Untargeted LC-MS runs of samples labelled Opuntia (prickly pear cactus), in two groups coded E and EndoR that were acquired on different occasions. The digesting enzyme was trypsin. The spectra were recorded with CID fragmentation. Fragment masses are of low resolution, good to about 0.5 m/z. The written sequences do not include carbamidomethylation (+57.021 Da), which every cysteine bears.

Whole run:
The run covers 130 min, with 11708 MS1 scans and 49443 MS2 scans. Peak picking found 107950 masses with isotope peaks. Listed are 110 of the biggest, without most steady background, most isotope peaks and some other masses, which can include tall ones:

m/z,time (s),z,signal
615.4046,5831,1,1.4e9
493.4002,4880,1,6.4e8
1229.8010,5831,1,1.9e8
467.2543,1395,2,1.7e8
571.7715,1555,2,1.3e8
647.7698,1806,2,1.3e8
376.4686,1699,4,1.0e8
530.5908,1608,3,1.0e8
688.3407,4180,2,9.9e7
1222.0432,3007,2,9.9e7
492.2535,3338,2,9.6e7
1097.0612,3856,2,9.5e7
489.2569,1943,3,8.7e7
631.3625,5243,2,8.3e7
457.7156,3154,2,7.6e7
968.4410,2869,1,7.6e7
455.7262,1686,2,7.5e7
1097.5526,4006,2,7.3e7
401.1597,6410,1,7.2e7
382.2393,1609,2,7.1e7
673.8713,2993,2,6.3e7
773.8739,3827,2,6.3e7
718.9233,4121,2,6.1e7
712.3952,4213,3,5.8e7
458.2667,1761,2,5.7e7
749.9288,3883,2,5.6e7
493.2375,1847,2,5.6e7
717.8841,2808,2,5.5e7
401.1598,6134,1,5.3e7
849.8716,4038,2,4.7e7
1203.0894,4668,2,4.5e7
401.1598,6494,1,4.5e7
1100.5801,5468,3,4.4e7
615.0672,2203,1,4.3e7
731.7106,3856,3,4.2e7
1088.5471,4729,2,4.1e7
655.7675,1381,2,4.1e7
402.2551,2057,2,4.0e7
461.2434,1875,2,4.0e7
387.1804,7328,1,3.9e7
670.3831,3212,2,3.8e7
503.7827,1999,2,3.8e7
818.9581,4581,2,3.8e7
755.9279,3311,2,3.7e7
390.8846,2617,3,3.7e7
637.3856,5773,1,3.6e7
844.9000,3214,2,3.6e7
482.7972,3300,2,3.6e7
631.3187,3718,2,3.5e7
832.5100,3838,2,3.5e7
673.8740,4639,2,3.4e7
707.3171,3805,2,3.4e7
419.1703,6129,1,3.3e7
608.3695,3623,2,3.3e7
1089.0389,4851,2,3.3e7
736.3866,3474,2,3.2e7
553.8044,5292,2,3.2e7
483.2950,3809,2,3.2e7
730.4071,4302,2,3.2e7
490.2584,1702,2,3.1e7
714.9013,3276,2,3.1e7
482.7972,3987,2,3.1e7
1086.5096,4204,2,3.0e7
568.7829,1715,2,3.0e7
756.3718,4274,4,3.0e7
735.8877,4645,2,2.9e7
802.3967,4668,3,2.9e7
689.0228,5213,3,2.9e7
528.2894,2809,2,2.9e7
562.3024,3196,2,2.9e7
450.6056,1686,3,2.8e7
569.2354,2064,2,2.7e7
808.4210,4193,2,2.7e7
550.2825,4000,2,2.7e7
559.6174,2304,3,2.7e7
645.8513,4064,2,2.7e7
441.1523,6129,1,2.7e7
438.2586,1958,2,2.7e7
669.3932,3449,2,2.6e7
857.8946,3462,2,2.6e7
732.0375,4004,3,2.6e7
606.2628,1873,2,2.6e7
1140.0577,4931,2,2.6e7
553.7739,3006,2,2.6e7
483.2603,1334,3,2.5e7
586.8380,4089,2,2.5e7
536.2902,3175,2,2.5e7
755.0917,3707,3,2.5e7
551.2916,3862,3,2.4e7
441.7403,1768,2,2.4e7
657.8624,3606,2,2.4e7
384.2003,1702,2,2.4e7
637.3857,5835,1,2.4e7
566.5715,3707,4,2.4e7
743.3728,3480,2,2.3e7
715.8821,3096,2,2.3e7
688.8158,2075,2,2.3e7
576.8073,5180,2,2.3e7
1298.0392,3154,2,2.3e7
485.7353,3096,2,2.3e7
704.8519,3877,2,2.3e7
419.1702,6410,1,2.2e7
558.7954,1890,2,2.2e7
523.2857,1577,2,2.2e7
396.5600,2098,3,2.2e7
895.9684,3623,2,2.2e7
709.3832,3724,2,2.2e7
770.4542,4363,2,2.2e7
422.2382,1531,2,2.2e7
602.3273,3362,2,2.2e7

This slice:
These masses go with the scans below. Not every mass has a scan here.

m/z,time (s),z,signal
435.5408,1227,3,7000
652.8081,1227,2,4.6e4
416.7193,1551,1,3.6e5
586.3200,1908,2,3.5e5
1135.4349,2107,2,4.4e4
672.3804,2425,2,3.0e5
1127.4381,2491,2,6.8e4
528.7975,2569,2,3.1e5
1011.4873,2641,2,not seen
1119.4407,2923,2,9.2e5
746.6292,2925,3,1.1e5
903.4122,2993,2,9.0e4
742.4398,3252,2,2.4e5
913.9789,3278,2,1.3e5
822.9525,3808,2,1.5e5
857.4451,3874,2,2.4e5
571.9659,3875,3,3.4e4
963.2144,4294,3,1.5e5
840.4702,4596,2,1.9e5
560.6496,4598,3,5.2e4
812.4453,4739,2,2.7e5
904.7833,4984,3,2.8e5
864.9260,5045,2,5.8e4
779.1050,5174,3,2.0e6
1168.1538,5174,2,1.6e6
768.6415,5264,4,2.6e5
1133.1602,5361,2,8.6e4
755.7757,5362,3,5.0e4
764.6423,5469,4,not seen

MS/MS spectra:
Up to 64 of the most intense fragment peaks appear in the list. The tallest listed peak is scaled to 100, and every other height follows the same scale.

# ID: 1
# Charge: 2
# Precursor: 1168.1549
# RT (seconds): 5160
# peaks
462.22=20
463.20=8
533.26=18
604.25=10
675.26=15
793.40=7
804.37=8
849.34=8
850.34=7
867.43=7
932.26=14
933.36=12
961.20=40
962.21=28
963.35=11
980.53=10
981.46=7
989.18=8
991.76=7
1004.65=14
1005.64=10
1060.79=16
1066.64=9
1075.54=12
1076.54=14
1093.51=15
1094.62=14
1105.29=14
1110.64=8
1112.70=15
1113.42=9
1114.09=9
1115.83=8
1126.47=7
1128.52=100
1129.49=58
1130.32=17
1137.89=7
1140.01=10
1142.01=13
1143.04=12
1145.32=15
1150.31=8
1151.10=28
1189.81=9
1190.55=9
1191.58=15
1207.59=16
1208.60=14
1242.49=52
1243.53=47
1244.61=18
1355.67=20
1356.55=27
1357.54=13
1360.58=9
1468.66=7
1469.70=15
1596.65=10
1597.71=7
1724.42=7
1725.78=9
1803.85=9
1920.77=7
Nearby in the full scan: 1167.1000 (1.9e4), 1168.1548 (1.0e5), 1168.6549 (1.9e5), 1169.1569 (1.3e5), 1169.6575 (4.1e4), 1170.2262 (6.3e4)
Peptide: ITLSPVQQLLNPVQEAAASISR
Chance of being right: 99%
Peak assignments:
- y11, 1128.52
- y11 13C, 1129.49
- y12, 1242.49
- y12 13C, 1243.53
- y18++, 961.20
- y13, 1355.67
- y4, 462.22
- y5, 533.26
- b11, 1207.59
- b10, 1093.51
- y7, 675.26
- b11 13C, 1208.60
- y9, 932.26
- y19++, 1004.65
- b10-NH3, 1076.54
- b10-H2O, 1075.54
- b9, 980.53
- y15, 1596.65
- y6, 604.25
- b11-NH3, 1190.55
- y11-H2O, 1110.64
- y8, 804.37
- b8-H2O, 849.34
- y4 13C, 463.20
- b9 13C, 981.46
- y15 13C, 1597.71
- b8, 867.43
- y18, 1920.77
- y14, 1468.66

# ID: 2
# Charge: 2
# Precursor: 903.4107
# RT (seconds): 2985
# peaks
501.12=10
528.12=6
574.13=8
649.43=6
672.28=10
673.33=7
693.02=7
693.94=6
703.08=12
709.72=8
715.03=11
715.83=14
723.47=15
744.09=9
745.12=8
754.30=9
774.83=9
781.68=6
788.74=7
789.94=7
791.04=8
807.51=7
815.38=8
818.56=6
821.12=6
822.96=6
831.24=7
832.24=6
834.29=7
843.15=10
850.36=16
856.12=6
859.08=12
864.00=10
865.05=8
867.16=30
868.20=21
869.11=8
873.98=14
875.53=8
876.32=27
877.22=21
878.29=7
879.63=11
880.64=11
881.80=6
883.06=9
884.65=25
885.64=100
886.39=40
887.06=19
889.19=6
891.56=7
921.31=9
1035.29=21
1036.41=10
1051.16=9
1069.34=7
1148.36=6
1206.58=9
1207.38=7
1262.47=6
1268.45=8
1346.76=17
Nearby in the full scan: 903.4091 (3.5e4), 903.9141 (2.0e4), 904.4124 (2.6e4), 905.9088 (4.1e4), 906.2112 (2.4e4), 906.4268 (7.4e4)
Peptide: WVEENINSMDENGIR
Chance of being right: 90%
Peak assignments:
- b7, 885.64
- b7-H2O, 867.16
- b7-H2O 13C, 868.20
- y9, 1035.29
- y6, 703.08
- y9 13C, 1036.41
- y8, 921.31
- b6-NH3, 754.30
- y7, 834.29
- y10, 1148.36
- y11, 1262.47

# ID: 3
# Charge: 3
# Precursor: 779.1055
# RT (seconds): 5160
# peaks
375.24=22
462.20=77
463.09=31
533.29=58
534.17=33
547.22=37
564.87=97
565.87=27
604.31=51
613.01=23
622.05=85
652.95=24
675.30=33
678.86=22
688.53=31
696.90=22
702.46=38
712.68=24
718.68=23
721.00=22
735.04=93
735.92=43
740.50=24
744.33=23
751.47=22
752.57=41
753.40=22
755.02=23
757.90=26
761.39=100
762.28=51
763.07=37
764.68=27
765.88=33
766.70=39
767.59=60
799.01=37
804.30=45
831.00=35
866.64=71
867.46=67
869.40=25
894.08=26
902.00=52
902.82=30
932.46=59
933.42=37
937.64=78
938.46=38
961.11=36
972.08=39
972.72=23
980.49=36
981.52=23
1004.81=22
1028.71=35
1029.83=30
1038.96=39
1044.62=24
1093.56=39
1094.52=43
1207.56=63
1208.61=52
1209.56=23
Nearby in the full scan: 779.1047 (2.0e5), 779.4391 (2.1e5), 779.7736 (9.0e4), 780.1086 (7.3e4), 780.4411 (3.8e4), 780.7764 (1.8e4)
Same neutral mass as scan 1, at another charge and at about the same time. Shared peaks include that scan's y4, y5, y6, y7, y8, y9, y18++ and y19++.
Peptide: ITLSPVQQLLNPVQEAAASISR
Chance of being right: 99%
Peak assignments:
- y11++, 564.87
- y14++, 735.04
- y12++, 622.05
- b18++, 937.64
- y4, 462.20
- b16++, 866.64
- b11, 1207.56
- y9, 932.46
- y5, 533.29
- b11 13C, 1208.61
- b17++, 902.00
- y6, 604.31
- y8, 804.30
- b10, 1093.56
- b14++, 766.70
- b13++, 702.46
- y15++, 799.01
- y9 13C, 933.42
- y18++, 961.11
- b9, 980.49
- b20-H2O++, 1028.71
- b15++, 831.00
- y7, 675.30
- y4 13C, 463.09
- b14-H2O++ or b14-NH3++, 757.90
- b12++, 652.95
- y12-H2O++, 613.01
- b9 13C, 981.52
- y3, 375.24
- y19++, 1004.81
- y13++, 678.86

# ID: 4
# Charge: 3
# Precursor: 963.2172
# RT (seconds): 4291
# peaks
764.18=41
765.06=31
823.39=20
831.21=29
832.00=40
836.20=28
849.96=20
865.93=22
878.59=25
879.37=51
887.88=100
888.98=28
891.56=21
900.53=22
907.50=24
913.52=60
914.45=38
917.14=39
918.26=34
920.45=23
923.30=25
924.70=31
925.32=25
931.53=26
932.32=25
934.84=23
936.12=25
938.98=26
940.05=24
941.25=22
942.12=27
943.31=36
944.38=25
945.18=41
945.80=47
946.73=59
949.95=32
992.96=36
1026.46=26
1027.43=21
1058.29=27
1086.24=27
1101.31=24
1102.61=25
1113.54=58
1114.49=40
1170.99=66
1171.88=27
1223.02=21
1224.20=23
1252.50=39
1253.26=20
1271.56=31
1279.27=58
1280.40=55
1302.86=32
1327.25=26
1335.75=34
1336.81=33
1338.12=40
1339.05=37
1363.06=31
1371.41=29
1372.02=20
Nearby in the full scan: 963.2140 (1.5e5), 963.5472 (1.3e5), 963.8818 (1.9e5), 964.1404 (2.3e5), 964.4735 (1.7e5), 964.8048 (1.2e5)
Peptide: TLIESQLHVPVSQQTLSLNQNLLLAK
Chance of being right: 90%
Peak assignments:
- b16++, 887.88
- y8, 913.52
- b23++, 1279.27
- y10, 1113.54
- y10 13C, 1114.49
- y8 13C, 914.45
- b24++, 1335.75
- b25++, 1371.41
- y15++, 836.20
- b17++, 931.53
- y9, 1026.46
- b22++, 1223.02
- y9 13C, 1027.43

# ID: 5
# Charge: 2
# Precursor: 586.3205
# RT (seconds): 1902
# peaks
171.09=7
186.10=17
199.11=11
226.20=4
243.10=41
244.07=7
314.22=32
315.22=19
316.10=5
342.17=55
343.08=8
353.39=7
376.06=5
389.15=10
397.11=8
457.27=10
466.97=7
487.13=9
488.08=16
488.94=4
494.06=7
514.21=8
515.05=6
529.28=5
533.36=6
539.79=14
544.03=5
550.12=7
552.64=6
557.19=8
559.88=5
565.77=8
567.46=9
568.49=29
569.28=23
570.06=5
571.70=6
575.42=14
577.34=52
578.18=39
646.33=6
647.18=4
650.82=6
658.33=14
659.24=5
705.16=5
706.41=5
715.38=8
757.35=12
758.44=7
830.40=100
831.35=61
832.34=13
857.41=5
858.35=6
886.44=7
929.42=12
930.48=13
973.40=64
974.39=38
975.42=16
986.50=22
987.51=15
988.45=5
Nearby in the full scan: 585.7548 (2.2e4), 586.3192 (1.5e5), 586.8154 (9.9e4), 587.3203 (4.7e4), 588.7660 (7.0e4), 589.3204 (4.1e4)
Peptide: NAGVN(deam)GAVVIEK
Chance of being right: 99%
Peak assignments:
- y8, 830.40
- y8 13C, 831.35
- b4, 342.17
- p-H2O++, 577.34
- b3, 243.10
- a4, 314.22
- y10, 986.50
- b2, 186.10
- y10 13C, 987.51
- y6, 658.33
- y9, 929.42
- b5, 457.27
- y3, 389.15
- b6, 514.21
- a7, 557.19
- y7, 715.38
- y6 13C, 659.24
- y11++, 529.28

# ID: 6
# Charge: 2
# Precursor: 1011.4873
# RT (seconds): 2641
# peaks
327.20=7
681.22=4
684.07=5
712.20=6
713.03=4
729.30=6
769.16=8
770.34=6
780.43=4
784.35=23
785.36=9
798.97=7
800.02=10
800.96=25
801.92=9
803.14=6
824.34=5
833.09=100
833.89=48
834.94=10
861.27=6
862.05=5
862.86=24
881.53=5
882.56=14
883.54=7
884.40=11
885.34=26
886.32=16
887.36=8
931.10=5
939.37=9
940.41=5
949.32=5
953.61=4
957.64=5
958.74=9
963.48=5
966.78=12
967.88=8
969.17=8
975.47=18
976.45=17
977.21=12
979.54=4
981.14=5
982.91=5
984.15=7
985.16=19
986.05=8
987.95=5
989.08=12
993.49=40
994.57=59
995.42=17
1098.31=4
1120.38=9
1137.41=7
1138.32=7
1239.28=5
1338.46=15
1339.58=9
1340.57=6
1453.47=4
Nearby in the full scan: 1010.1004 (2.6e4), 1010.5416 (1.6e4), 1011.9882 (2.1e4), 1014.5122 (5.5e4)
Peptide: EEVPNDPEQVTPNPESIK
Chance of being right: 90%
Peak assignments:
- y15++, 833.09
- y8, 885.34
- y7, 784.35
- y8 13C, 886.32
- y12, 1338.46
- y16++, 882.56
- y12 13C, 1339.58
- y7 13C, 785.36
- b10-NH3, 1120.38
- b10, 1137.41
- b6, 684.07

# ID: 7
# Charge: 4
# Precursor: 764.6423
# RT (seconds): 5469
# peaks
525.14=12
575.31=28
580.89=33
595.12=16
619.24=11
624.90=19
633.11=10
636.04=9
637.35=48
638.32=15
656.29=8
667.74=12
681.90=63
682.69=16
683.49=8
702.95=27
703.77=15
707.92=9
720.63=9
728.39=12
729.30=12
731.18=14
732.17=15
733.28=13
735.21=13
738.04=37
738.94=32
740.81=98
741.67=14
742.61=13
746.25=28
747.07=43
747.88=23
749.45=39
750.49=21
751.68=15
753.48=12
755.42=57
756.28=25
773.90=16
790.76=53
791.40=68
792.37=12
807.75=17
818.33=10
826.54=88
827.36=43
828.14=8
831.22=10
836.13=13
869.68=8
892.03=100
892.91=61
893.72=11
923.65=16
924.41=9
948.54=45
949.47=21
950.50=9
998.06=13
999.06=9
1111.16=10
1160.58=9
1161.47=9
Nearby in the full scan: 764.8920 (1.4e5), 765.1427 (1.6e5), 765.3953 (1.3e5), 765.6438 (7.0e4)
Peptide: TSVYNALSPQVLMAAFNVPEDIVHHFR
Chance of being right: 99%
Peak assignments:
- y15++, 892.03
- y19+++, 740.81
- y14++, 826.54
- y11++, 681.90
- y12++, 755.42
- y13++, 790.76
- y16++, 948.54
- b7, 749.45
- b13++, 702.95
- b7 13C, 750.49
- b15++, 773.90
- y7 or y24+++, 923.65
- y17++, 998.06
- b6-NH3, 619.24
- b11, 1160.58

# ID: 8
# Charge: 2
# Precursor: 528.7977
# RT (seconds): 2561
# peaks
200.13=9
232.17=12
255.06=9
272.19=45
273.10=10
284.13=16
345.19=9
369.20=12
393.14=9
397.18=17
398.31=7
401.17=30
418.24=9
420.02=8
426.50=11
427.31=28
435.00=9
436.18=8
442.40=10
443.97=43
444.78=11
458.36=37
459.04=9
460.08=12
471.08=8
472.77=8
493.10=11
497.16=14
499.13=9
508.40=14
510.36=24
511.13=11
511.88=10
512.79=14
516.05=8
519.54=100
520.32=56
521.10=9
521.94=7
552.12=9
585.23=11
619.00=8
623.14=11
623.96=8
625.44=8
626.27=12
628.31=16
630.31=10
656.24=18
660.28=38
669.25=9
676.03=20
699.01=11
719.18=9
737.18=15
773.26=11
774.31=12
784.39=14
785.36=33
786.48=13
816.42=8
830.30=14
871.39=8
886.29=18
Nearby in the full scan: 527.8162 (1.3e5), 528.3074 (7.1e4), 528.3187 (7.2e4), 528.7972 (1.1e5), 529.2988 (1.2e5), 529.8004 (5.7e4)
Peptide: AVLLQMEPR
Chance of being right: 99%
Peak assignments:
- p-H2O++, 519.54
- y2, 272.19
- y7++, 443.97
- y5, 660.28
- b7, 785.36
- y3, 401.17
- y7, 886.29
- b6, 656.24
- b4, 397.18
- b3, 284.13
- b7 13C, 786.48
- y6, 773.26
- y2-NH3, 255.06

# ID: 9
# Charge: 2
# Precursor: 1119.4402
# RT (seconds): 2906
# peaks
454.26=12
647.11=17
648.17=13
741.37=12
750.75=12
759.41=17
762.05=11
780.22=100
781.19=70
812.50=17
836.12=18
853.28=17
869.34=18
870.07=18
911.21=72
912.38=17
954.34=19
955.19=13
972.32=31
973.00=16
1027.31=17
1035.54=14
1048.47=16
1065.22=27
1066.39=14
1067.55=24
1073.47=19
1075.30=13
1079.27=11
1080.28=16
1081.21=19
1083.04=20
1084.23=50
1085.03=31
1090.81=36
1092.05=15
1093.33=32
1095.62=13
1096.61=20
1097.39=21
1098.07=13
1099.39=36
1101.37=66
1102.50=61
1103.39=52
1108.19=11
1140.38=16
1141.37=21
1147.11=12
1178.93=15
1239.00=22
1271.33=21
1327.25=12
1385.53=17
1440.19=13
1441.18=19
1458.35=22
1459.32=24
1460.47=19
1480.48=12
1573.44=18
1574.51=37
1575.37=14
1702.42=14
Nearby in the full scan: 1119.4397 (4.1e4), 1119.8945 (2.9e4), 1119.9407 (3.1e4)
Peptide: MYGGGAGAGMNMGGDMPGGDYSGK
Chance of being right: 90%
Peak assignments:
- y8, 780.22
- y9, 911.21
- y22++, 972.32
- b16 13C, 1459.32
- b16, 1458.35
- y13, 1271.33
- b12-NH3, 1081.21
- y16, 1573.44
- y14, 1385.53
- b10, 853.28
- b8-H2O, 647.11
- y9 13C, 912.38
- y12, 1140.38
- b12-H2O, 1080.28
- b15, 1327.25

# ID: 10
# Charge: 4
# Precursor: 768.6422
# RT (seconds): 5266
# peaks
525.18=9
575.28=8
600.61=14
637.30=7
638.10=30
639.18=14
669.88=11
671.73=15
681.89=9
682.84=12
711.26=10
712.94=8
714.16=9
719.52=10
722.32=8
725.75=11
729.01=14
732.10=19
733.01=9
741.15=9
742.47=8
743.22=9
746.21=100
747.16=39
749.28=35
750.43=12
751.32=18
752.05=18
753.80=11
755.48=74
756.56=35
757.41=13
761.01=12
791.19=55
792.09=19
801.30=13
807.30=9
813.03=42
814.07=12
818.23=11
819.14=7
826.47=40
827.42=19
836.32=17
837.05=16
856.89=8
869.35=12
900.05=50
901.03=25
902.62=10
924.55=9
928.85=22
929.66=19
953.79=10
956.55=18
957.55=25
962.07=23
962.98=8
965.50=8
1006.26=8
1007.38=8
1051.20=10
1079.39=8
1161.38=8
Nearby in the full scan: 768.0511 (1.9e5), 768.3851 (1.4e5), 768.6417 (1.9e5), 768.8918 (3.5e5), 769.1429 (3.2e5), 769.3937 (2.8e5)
Relative to scan 7, this peptide measures about 16.00 Da heavier. Recurring here: scan 7's b7, y12++, y13++ and y14++. Moved by the same mass, divided by the ion's charge: that scan's y15++ to 900.05, y16++ to 956.55, y17++ to 1006.26.
Peptide: TSVYNALSPQVLM(ox)AAFNVPEDIVHHFR
Chance of being right: 99%
Peak assignments:
- y19+++ or b14++, 746.21
- y12++, 755.48
- y13++, 791.19
- y15++, 900.05
- y21+++, 813.03
- y14++, 826.47
- b7, 749.28
- y16+++, 638.10
- b18++ or y25+++, 962.07
- y16++, 956.55
- b8, 836.32
- b7 13C, 750.43
- y17++, 1006.26
- b12++, 637.30

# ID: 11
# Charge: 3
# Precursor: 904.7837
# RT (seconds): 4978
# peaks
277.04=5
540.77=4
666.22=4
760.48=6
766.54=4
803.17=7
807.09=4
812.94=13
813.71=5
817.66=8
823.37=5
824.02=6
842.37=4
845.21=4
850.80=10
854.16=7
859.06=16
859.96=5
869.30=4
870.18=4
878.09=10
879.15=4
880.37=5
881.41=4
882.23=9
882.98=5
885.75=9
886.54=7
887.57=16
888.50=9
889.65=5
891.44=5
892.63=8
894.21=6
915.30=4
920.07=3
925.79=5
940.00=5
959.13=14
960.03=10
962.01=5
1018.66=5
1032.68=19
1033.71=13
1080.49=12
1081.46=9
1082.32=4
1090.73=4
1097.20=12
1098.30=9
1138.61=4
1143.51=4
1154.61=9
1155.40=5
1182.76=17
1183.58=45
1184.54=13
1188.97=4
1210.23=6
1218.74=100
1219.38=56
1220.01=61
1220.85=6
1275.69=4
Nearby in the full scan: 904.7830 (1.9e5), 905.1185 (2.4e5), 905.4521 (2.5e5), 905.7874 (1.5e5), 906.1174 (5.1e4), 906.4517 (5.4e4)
Peptide: YLAGDEFSLADLSHLPNSMYLVTR
Chance of being right: 99%
Peak assignments:
- y22++, 1218.74
- b22++, 1219.38
- y18++, 1032.68
- b11 or y21++, 1182.76
- y15++, 859.06
- y17++, 959.13
- y22+++, 812.94
- y9, 1080.49
- y19++, 1097.20
- y23+++ or y15-NH3++, 850.80
- y20++ or a11, 1154.61
- y9 13C, 1081.46
- b14++, 760.48
- b2, 277.04
- y14++, 823.37
- y9++, 540.77

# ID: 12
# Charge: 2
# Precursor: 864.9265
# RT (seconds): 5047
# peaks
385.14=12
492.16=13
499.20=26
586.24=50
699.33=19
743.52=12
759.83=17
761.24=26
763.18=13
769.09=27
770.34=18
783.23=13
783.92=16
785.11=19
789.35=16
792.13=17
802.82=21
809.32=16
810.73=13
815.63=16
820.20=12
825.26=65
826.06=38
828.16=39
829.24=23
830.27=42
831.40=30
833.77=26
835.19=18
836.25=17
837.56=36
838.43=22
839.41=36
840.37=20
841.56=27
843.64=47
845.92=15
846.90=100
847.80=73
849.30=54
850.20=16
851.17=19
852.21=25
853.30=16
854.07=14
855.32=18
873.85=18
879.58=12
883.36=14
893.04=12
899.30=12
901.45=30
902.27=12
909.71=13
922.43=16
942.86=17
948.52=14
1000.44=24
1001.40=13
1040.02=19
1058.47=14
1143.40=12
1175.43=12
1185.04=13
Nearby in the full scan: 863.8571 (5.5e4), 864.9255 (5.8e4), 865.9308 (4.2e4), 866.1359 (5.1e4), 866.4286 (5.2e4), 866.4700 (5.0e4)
Peptide: YGMTEFVMAISNPIR
Chance of being right: 45%
Next best: YGMTEFVMALSNPLR (confidence 45%)
Peak assignments, taking the likeliest candidate:
- y5, 586.24
- b7, 828.16
- y8, 901.45
- y4, 499.20
- y9, 1000.44
- b7 13C, 829.24
- y6, 699.33
- y7, 770.34
- y8-H2O, 883.36
- y9 13C, 1001.40
- y8 13C, 902.27
- y3, 385.14
- b10, 1143.40

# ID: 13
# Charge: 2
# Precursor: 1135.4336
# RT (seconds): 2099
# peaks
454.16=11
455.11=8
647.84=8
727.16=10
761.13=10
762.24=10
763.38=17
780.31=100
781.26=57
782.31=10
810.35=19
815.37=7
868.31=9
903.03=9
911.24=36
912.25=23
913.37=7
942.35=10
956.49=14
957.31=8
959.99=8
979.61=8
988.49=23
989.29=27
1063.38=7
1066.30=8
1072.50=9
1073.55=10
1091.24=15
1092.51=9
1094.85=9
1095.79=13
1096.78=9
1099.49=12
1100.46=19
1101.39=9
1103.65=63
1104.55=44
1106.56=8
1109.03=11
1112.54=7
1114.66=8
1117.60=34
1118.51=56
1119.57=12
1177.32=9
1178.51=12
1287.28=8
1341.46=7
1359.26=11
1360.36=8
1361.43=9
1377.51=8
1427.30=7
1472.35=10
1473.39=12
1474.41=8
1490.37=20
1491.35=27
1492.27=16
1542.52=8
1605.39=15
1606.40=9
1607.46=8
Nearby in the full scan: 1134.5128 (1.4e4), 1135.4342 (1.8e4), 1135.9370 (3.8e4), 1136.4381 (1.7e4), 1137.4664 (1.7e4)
Against scan 9, the neutral mass is about 31.99 Da heavier. Recurring here: scan 9's y8 and y9. Moved by the same mass, divided by the ion's charge: that scan's b15 to 1359.26, b16 to 1490.37, y16 to 1605.39, y22++ to 988.49.
Peptide: MYGGGAGAGM(ox)NM(ox)GGDMPGGDYSGK
Chance of being right: 80%
Next best: MYGGGAGAGM(ox)NMGGDM(ox)PGGDYSGK (confidence 10%)
Peak assignments, taking the likeliest candidate:
- y8, 780.31
- y8 13C, 781.26
- y9, 911.24
- y9 13C, 912.25
- y22++, 988.49
- b16, 1490.37
- y16, 1605.39
- b16-NH3, 1473.39
- b15, 1359.26
- y4, 454.16
- y8-H2O, 762.24
- b16-H2O, 1472.35
- y19++, 903.03
- y16 13C, 1606.40
- y21++, 959.99
- b16-NH3 13C, 1474.41
- y11-NH3, 1066.30
- b15 13C, 1360.36
- y13, 1287.28
- b15-H2O, 1341.46

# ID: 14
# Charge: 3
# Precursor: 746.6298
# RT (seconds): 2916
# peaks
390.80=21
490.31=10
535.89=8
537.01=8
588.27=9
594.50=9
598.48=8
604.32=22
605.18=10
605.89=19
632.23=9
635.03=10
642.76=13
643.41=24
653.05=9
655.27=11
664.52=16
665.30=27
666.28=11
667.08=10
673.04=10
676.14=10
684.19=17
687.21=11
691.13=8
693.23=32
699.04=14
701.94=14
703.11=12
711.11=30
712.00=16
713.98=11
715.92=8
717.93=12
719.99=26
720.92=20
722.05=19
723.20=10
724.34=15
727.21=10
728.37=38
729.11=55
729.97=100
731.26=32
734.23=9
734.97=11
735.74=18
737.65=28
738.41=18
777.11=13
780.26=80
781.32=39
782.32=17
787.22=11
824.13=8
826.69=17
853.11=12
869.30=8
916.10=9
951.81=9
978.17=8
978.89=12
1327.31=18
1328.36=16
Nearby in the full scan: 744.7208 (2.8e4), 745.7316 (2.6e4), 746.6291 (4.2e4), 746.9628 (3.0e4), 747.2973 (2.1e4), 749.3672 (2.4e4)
The same neutral mass as scan 9, in a different charge state and at about the same time. Shared peaks include scan 9's b10, b15 and y8.
Peptide: MYGGGAGAGMNMGGDMPGGDYSGK
Chance of being right: 90%
Peak assignments:
- b16++, 729.97
- y8, 780.26
- y8 13C, 781.32
- y14++, 693.23
- b8 or y7-H2O, 665.30
- b15, 1327.31
- b15++, 664.52
- b15 13C, 1328.36
- b10, 853.11
- b15-H2O++, 655.27
- y16++, 787.22
- b6, 537.01
- b14-NH3++, 598.48

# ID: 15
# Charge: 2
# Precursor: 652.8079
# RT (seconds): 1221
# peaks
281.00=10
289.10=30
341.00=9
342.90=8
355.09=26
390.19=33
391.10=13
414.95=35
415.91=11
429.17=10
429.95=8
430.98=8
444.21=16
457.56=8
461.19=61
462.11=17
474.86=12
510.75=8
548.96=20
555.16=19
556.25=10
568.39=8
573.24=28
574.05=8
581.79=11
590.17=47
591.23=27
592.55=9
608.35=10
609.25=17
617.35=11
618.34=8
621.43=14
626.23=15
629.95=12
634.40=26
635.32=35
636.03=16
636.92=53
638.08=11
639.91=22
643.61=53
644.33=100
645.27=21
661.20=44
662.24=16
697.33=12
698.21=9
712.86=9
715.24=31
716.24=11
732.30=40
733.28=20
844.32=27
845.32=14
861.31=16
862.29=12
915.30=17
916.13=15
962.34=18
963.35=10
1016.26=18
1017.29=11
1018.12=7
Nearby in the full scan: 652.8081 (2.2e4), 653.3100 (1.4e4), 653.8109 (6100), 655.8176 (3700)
Peptide: AAEATEAAEATNR
Chance of being right: 99%
Peak assignments:
- y4, 461.19
- p-H2O++, 643.61
- y5, 590.17
- y6, 661.20
- y7, 732.30
- y3, 390.19
- b8, 715.24
- y2, 289.10
- b6, 573.24
- b9, 844.32
- y7 13C, 733.28
- b6-H2O, 555.16
- y9, 962.34
- y4 13C, 462.11
- b10, 915.30
- y6 13C, 662.24
- y8, 861.31
- b5, 444.21
- b7-H2O, 626.23
- b9 13C, 845.32
- b8-H2O, 697.33
- b8 13C, 716.24
- y11++, 581.79
- y12++, 617.35
- y9 13C, 963.35
- b6 13C, 574.05

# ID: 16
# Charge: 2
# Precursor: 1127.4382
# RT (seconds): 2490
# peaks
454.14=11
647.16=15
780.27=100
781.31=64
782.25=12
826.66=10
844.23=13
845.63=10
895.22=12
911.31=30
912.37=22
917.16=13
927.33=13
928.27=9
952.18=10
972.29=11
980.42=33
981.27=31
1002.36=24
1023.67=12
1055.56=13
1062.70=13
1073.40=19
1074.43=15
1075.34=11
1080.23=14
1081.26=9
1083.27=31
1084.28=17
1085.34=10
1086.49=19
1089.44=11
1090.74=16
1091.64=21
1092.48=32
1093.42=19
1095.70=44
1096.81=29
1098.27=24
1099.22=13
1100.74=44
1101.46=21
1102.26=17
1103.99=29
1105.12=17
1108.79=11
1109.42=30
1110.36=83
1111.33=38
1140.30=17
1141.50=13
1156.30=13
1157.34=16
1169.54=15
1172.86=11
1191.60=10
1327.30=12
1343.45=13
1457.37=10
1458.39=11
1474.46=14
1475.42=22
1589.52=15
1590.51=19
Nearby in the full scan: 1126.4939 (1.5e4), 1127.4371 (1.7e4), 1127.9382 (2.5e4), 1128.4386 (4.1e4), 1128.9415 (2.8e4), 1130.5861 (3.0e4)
Relative to scan 9, the neutral mass is about 16.00 Da heavier. Recurring here: scan 9's b15 and y8. Shifted by that mass, divided by the ion's charge: scan 9's b16 to 1474.46, y9 to 927.33, y12 to 1156.30, y16 to 1589.52, y22++ to 980.42.
Peptide: MYGGGAGAGMNMGGDM(ox)PGGDYSGK
Chance of being right: 55%
Next best: MYGGGAGAGMNM(ox)GGDMPGGDYSGK (confidence 20%); MYGGGAGAGM(ox)NMGGDMPGGDYSGK (confidence 10%)
Peak assignments, taking the likeliest candidate:
- y8, 780.27
- y8 13C, 781.31
- y22++, 980.42
- b12, 1098.27
- y16, 1589.52
- b8-H2O, 647.16
- b16, 1474.46
- y9, 927.33
- b12 13C, 1099.22
- y12, 1156.30
- b15, 1327.30
- y4, 454.14
- y21++, 952.18
- y9 13C, 928.27

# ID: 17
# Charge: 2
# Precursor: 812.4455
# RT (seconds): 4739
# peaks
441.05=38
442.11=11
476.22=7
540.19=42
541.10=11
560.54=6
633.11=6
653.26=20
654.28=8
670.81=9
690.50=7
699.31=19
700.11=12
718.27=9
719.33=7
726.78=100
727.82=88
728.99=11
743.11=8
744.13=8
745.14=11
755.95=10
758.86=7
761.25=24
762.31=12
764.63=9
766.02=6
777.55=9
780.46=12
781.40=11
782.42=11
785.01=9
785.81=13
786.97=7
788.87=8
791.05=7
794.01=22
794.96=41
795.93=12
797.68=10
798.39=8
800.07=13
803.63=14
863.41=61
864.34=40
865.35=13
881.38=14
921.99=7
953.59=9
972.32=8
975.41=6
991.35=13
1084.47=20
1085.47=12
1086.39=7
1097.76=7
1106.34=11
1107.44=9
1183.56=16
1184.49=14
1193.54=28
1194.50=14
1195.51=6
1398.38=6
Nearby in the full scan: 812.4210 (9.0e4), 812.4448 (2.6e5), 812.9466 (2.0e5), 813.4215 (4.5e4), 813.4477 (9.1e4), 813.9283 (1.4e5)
Peptide: LLGFSDQPLLVM(ox)FK
Chance of being right: 99%
Peak assignments:
- y7, 863.41
- y4, 540.19
- y7 13C, 864.34
- y3, 441.05
- y10, 1193.54
- b7, 761.25
- b10, 1084.47
- y5, 653.26
- y12++, 699.31
- b11, 1183.56
- b11 13C, 1184.49
- y10 13C, 1194.50
- p-H2O++, 803.63
- y8, 991.35
- b7 13C, 762.31
- b10 13C, 1085.47
- y3 13C, 442.11
- y4 13C, 541.10
- y13++, 755.95
- y11++, 670.81
- y5 13C, 654.28
- b6, 633.11

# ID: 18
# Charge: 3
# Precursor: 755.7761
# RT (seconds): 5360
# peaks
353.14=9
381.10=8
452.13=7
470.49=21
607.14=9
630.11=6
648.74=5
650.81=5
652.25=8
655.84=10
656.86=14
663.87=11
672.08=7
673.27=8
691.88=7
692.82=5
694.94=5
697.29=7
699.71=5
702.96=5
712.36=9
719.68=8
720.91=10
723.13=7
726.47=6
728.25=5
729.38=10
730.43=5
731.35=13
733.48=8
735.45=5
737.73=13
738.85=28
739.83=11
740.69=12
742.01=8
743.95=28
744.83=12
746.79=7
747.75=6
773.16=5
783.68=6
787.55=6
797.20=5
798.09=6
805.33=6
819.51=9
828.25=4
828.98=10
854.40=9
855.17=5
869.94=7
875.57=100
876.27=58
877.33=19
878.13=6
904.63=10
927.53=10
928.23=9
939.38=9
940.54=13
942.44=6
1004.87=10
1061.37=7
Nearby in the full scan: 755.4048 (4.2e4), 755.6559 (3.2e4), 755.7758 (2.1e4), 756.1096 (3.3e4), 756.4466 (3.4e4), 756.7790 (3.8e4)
Peptide: GVILEPQTFEVIPGLLTPTLK
Chance of being right: 90%
Peak assignments:
- y9++, 470.49
- b12++, 663.87
- y15++, 828.98
- b17++, 904.63
- y9, 939.38
- b16++, 854.40
- b13++, 712.36

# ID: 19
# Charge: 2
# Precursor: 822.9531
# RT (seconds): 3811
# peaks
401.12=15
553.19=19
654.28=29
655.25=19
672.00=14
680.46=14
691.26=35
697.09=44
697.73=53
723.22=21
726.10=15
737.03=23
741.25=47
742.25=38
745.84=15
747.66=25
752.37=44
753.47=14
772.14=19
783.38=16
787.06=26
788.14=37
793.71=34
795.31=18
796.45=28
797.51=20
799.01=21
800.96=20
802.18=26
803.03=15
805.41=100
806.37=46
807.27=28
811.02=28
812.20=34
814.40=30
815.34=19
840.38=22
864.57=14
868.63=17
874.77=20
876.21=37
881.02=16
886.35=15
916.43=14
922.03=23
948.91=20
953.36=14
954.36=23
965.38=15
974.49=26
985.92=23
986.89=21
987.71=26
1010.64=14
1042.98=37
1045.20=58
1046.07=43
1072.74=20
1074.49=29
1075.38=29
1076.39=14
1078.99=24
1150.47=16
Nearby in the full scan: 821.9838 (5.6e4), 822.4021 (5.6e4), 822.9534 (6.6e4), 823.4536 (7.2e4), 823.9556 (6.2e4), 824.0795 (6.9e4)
Peptide: ATLN(deam)GISFVSPATPIR
Chance of being right: 95%
Peak assignments:
- b8, 805.41
- y7, 741.25
- b8 13C, 806.37
- y10, 1074.49
- y6, 654.28
- b10-NH3, 974.49
- y14++, 737.03
- y8, 840.38
- b6-H2O, 553.19
- b9-H2O, 886.35
- b4, 401.12
- y13++, 680.46

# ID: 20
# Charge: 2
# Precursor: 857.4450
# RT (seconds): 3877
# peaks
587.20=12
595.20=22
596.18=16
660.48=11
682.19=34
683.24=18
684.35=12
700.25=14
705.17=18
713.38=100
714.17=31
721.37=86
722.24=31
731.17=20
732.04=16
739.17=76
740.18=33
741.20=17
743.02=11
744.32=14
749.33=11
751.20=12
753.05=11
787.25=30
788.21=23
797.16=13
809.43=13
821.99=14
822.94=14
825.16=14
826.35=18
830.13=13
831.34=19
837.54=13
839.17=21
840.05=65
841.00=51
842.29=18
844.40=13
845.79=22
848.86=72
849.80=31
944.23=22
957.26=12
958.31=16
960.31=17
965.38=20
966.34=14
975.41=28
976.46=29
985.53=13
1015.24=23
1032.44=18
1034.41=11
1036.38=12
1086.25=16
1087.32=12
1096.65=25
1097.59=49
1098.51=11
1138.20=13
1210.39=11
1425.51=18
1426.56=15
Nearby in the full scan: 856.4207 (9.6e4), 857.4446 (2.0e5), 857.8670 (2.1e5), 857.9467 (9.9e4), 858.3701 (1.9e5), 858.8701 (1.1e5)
Peptide: YVSGVATALLGSGEFSR
Chance of being right: 90%
Peak assignments:
- y7, 739.17
- y6, 682.19
- y7 13C, 740.18
- b10, 975.41
- y5, 595.20
- y9, 965.38
- b8-H2O, 731.17
- y6 13C, 683.24
- b11, 1032.44
- y9 13C, 966.34
- b9-H2O, 844.40
- y10, 1036.38
- b8, 749.33

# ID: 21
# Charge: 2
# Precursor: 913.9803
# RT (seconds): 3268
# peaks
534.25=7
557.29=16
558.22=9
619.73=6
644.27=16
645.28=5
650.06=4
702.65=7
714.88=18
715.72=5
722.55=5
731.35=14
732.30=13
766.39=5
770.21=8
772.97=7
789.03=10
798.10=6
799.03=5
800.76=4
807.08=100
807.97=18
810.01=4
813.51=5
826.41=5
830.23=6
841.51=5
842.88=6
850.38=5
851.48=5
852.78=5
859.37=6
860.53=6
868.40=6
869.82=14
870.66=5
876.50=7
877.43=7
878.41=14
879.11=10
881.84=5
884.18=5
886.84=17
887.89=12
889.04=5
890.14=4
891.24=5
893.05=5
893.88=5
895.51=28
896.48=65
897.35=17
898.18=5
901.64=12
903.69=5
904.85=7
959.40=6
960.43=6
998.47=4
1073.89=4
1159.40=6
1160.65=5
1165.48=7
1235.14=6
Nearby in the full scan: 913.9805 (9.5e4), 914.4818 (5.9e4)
Peptide: HAHQGGAVAGGPAASARRR
Chance of being right: 15%
Next best: TSGRLMNFIHLMGPPR (confidence 10%)
Peak assignments, taking the likeliest candidate:
- b14-NH3, 1165.48
- b10-H2O, 868.40
- y10, 998.47

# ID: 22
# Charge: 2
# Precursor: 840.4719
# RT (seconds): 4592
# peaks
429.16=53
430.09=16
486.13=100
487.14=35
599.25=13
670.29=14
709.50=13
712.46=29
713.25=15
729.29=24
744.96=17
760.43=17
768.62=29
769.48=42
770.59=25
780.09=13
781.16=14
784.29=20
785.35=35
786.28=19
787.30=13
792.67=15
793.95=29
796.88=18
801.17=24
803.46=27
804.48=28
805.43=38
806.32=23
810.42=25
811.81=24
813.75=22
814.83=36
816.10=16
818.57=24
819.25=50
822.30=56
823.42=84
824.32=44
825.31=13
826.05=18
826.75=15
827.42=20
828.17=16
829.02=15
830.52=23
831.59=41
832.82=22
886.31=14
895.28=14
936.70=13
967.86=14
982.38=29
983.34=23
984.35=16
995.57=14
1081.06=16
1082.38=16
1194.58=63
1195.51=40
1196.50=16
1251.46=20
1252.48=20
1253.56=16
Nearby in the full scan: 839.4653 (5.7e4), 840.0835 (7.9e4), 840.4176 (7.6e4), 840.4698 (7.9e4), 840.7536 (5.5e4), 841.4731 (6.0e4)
Peptide: AAIAVLGDLADALGPNAK
Chance of being right: 99%
Peak assignments:
- y5, 486.13
- b13, 1194.58
- y4, 429.16
- y16++, 769.48
- p-H2O++, 831.59
- b13 13C, 1195.51
- y17++, 805.43
- y8, 785.35
- y5 13C, 487.14
- y8 13C, 786.28
- y4 13C, 430.09
- y7, 670.29
- y6, 599.25

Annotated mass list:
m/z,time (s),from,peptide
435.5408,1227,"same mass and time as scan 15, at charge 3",AAEATEAAEATNR
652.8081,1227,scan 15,AAEATEAAEATNR
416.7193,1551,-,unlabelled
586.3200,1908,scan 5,NAGVN(deam)GAVVIEK
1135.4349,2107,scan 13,MYGGGAGAGM(ox)NM(ox)GGDMPGGDYSGK (site uncertain)
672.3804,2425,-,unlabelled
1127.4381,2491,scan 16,MYGGGAGAGMNMGGDM(ox)PGGDYSGK (site uncertain)
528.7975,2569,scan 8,AVLLQMEPR
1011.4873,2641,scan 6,EEVPNDPEQVTPNPESIK
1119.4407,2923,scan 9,MYGGGAGAGMNMGGDMPGGDYSGK
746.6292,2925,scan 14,MYGGGAGAGMNMGGDMPGGDYSGK
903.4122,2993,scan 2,WVEENINSMDENGIR
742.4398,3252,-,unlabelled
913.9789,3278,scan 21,HAHQGGAVAGGPAASARRR (only a guess)
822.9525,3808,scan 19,ATLN(deam)GISFVSPATPIR
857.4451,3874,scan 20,YVSGVATALLGSGEFSR
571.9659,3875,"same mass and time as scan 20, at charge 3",YVSGVATALLGSGEFSR
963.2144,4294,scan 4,TLIESQLHVPVSQQTLSLNQNLLLAK
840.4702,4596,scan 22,AAIAVLGDLADALGPNAK
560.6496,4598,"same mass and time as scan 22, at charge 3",AAIAVLGDLADALGPNAK
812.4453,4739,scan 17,LLGFSDQPLLVM(ox)FK
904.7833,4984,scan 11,YLAGDEFSLADLSHLPNSMYLVTR
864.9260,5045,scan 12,YGMTEFVMAISNPIR (I or L uncertain)
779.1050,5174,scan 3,ITLSPVQQLLNPVQEAAASISR
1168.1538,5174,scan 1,ITLSPVQQLLNPVQEAAASISR
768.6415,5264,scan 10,TSVYNALSPQVLM(ox)AAFNVPEDIVHHFR
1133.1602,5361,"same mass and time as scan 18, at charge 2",GVILEPQTFEVIPGLLTPTLK
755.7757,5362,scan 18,GVILEPQTFEVIPGLLTPTLK
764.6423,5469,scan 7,TSVYNALSPQVLMAAFNVPEDIVHHFR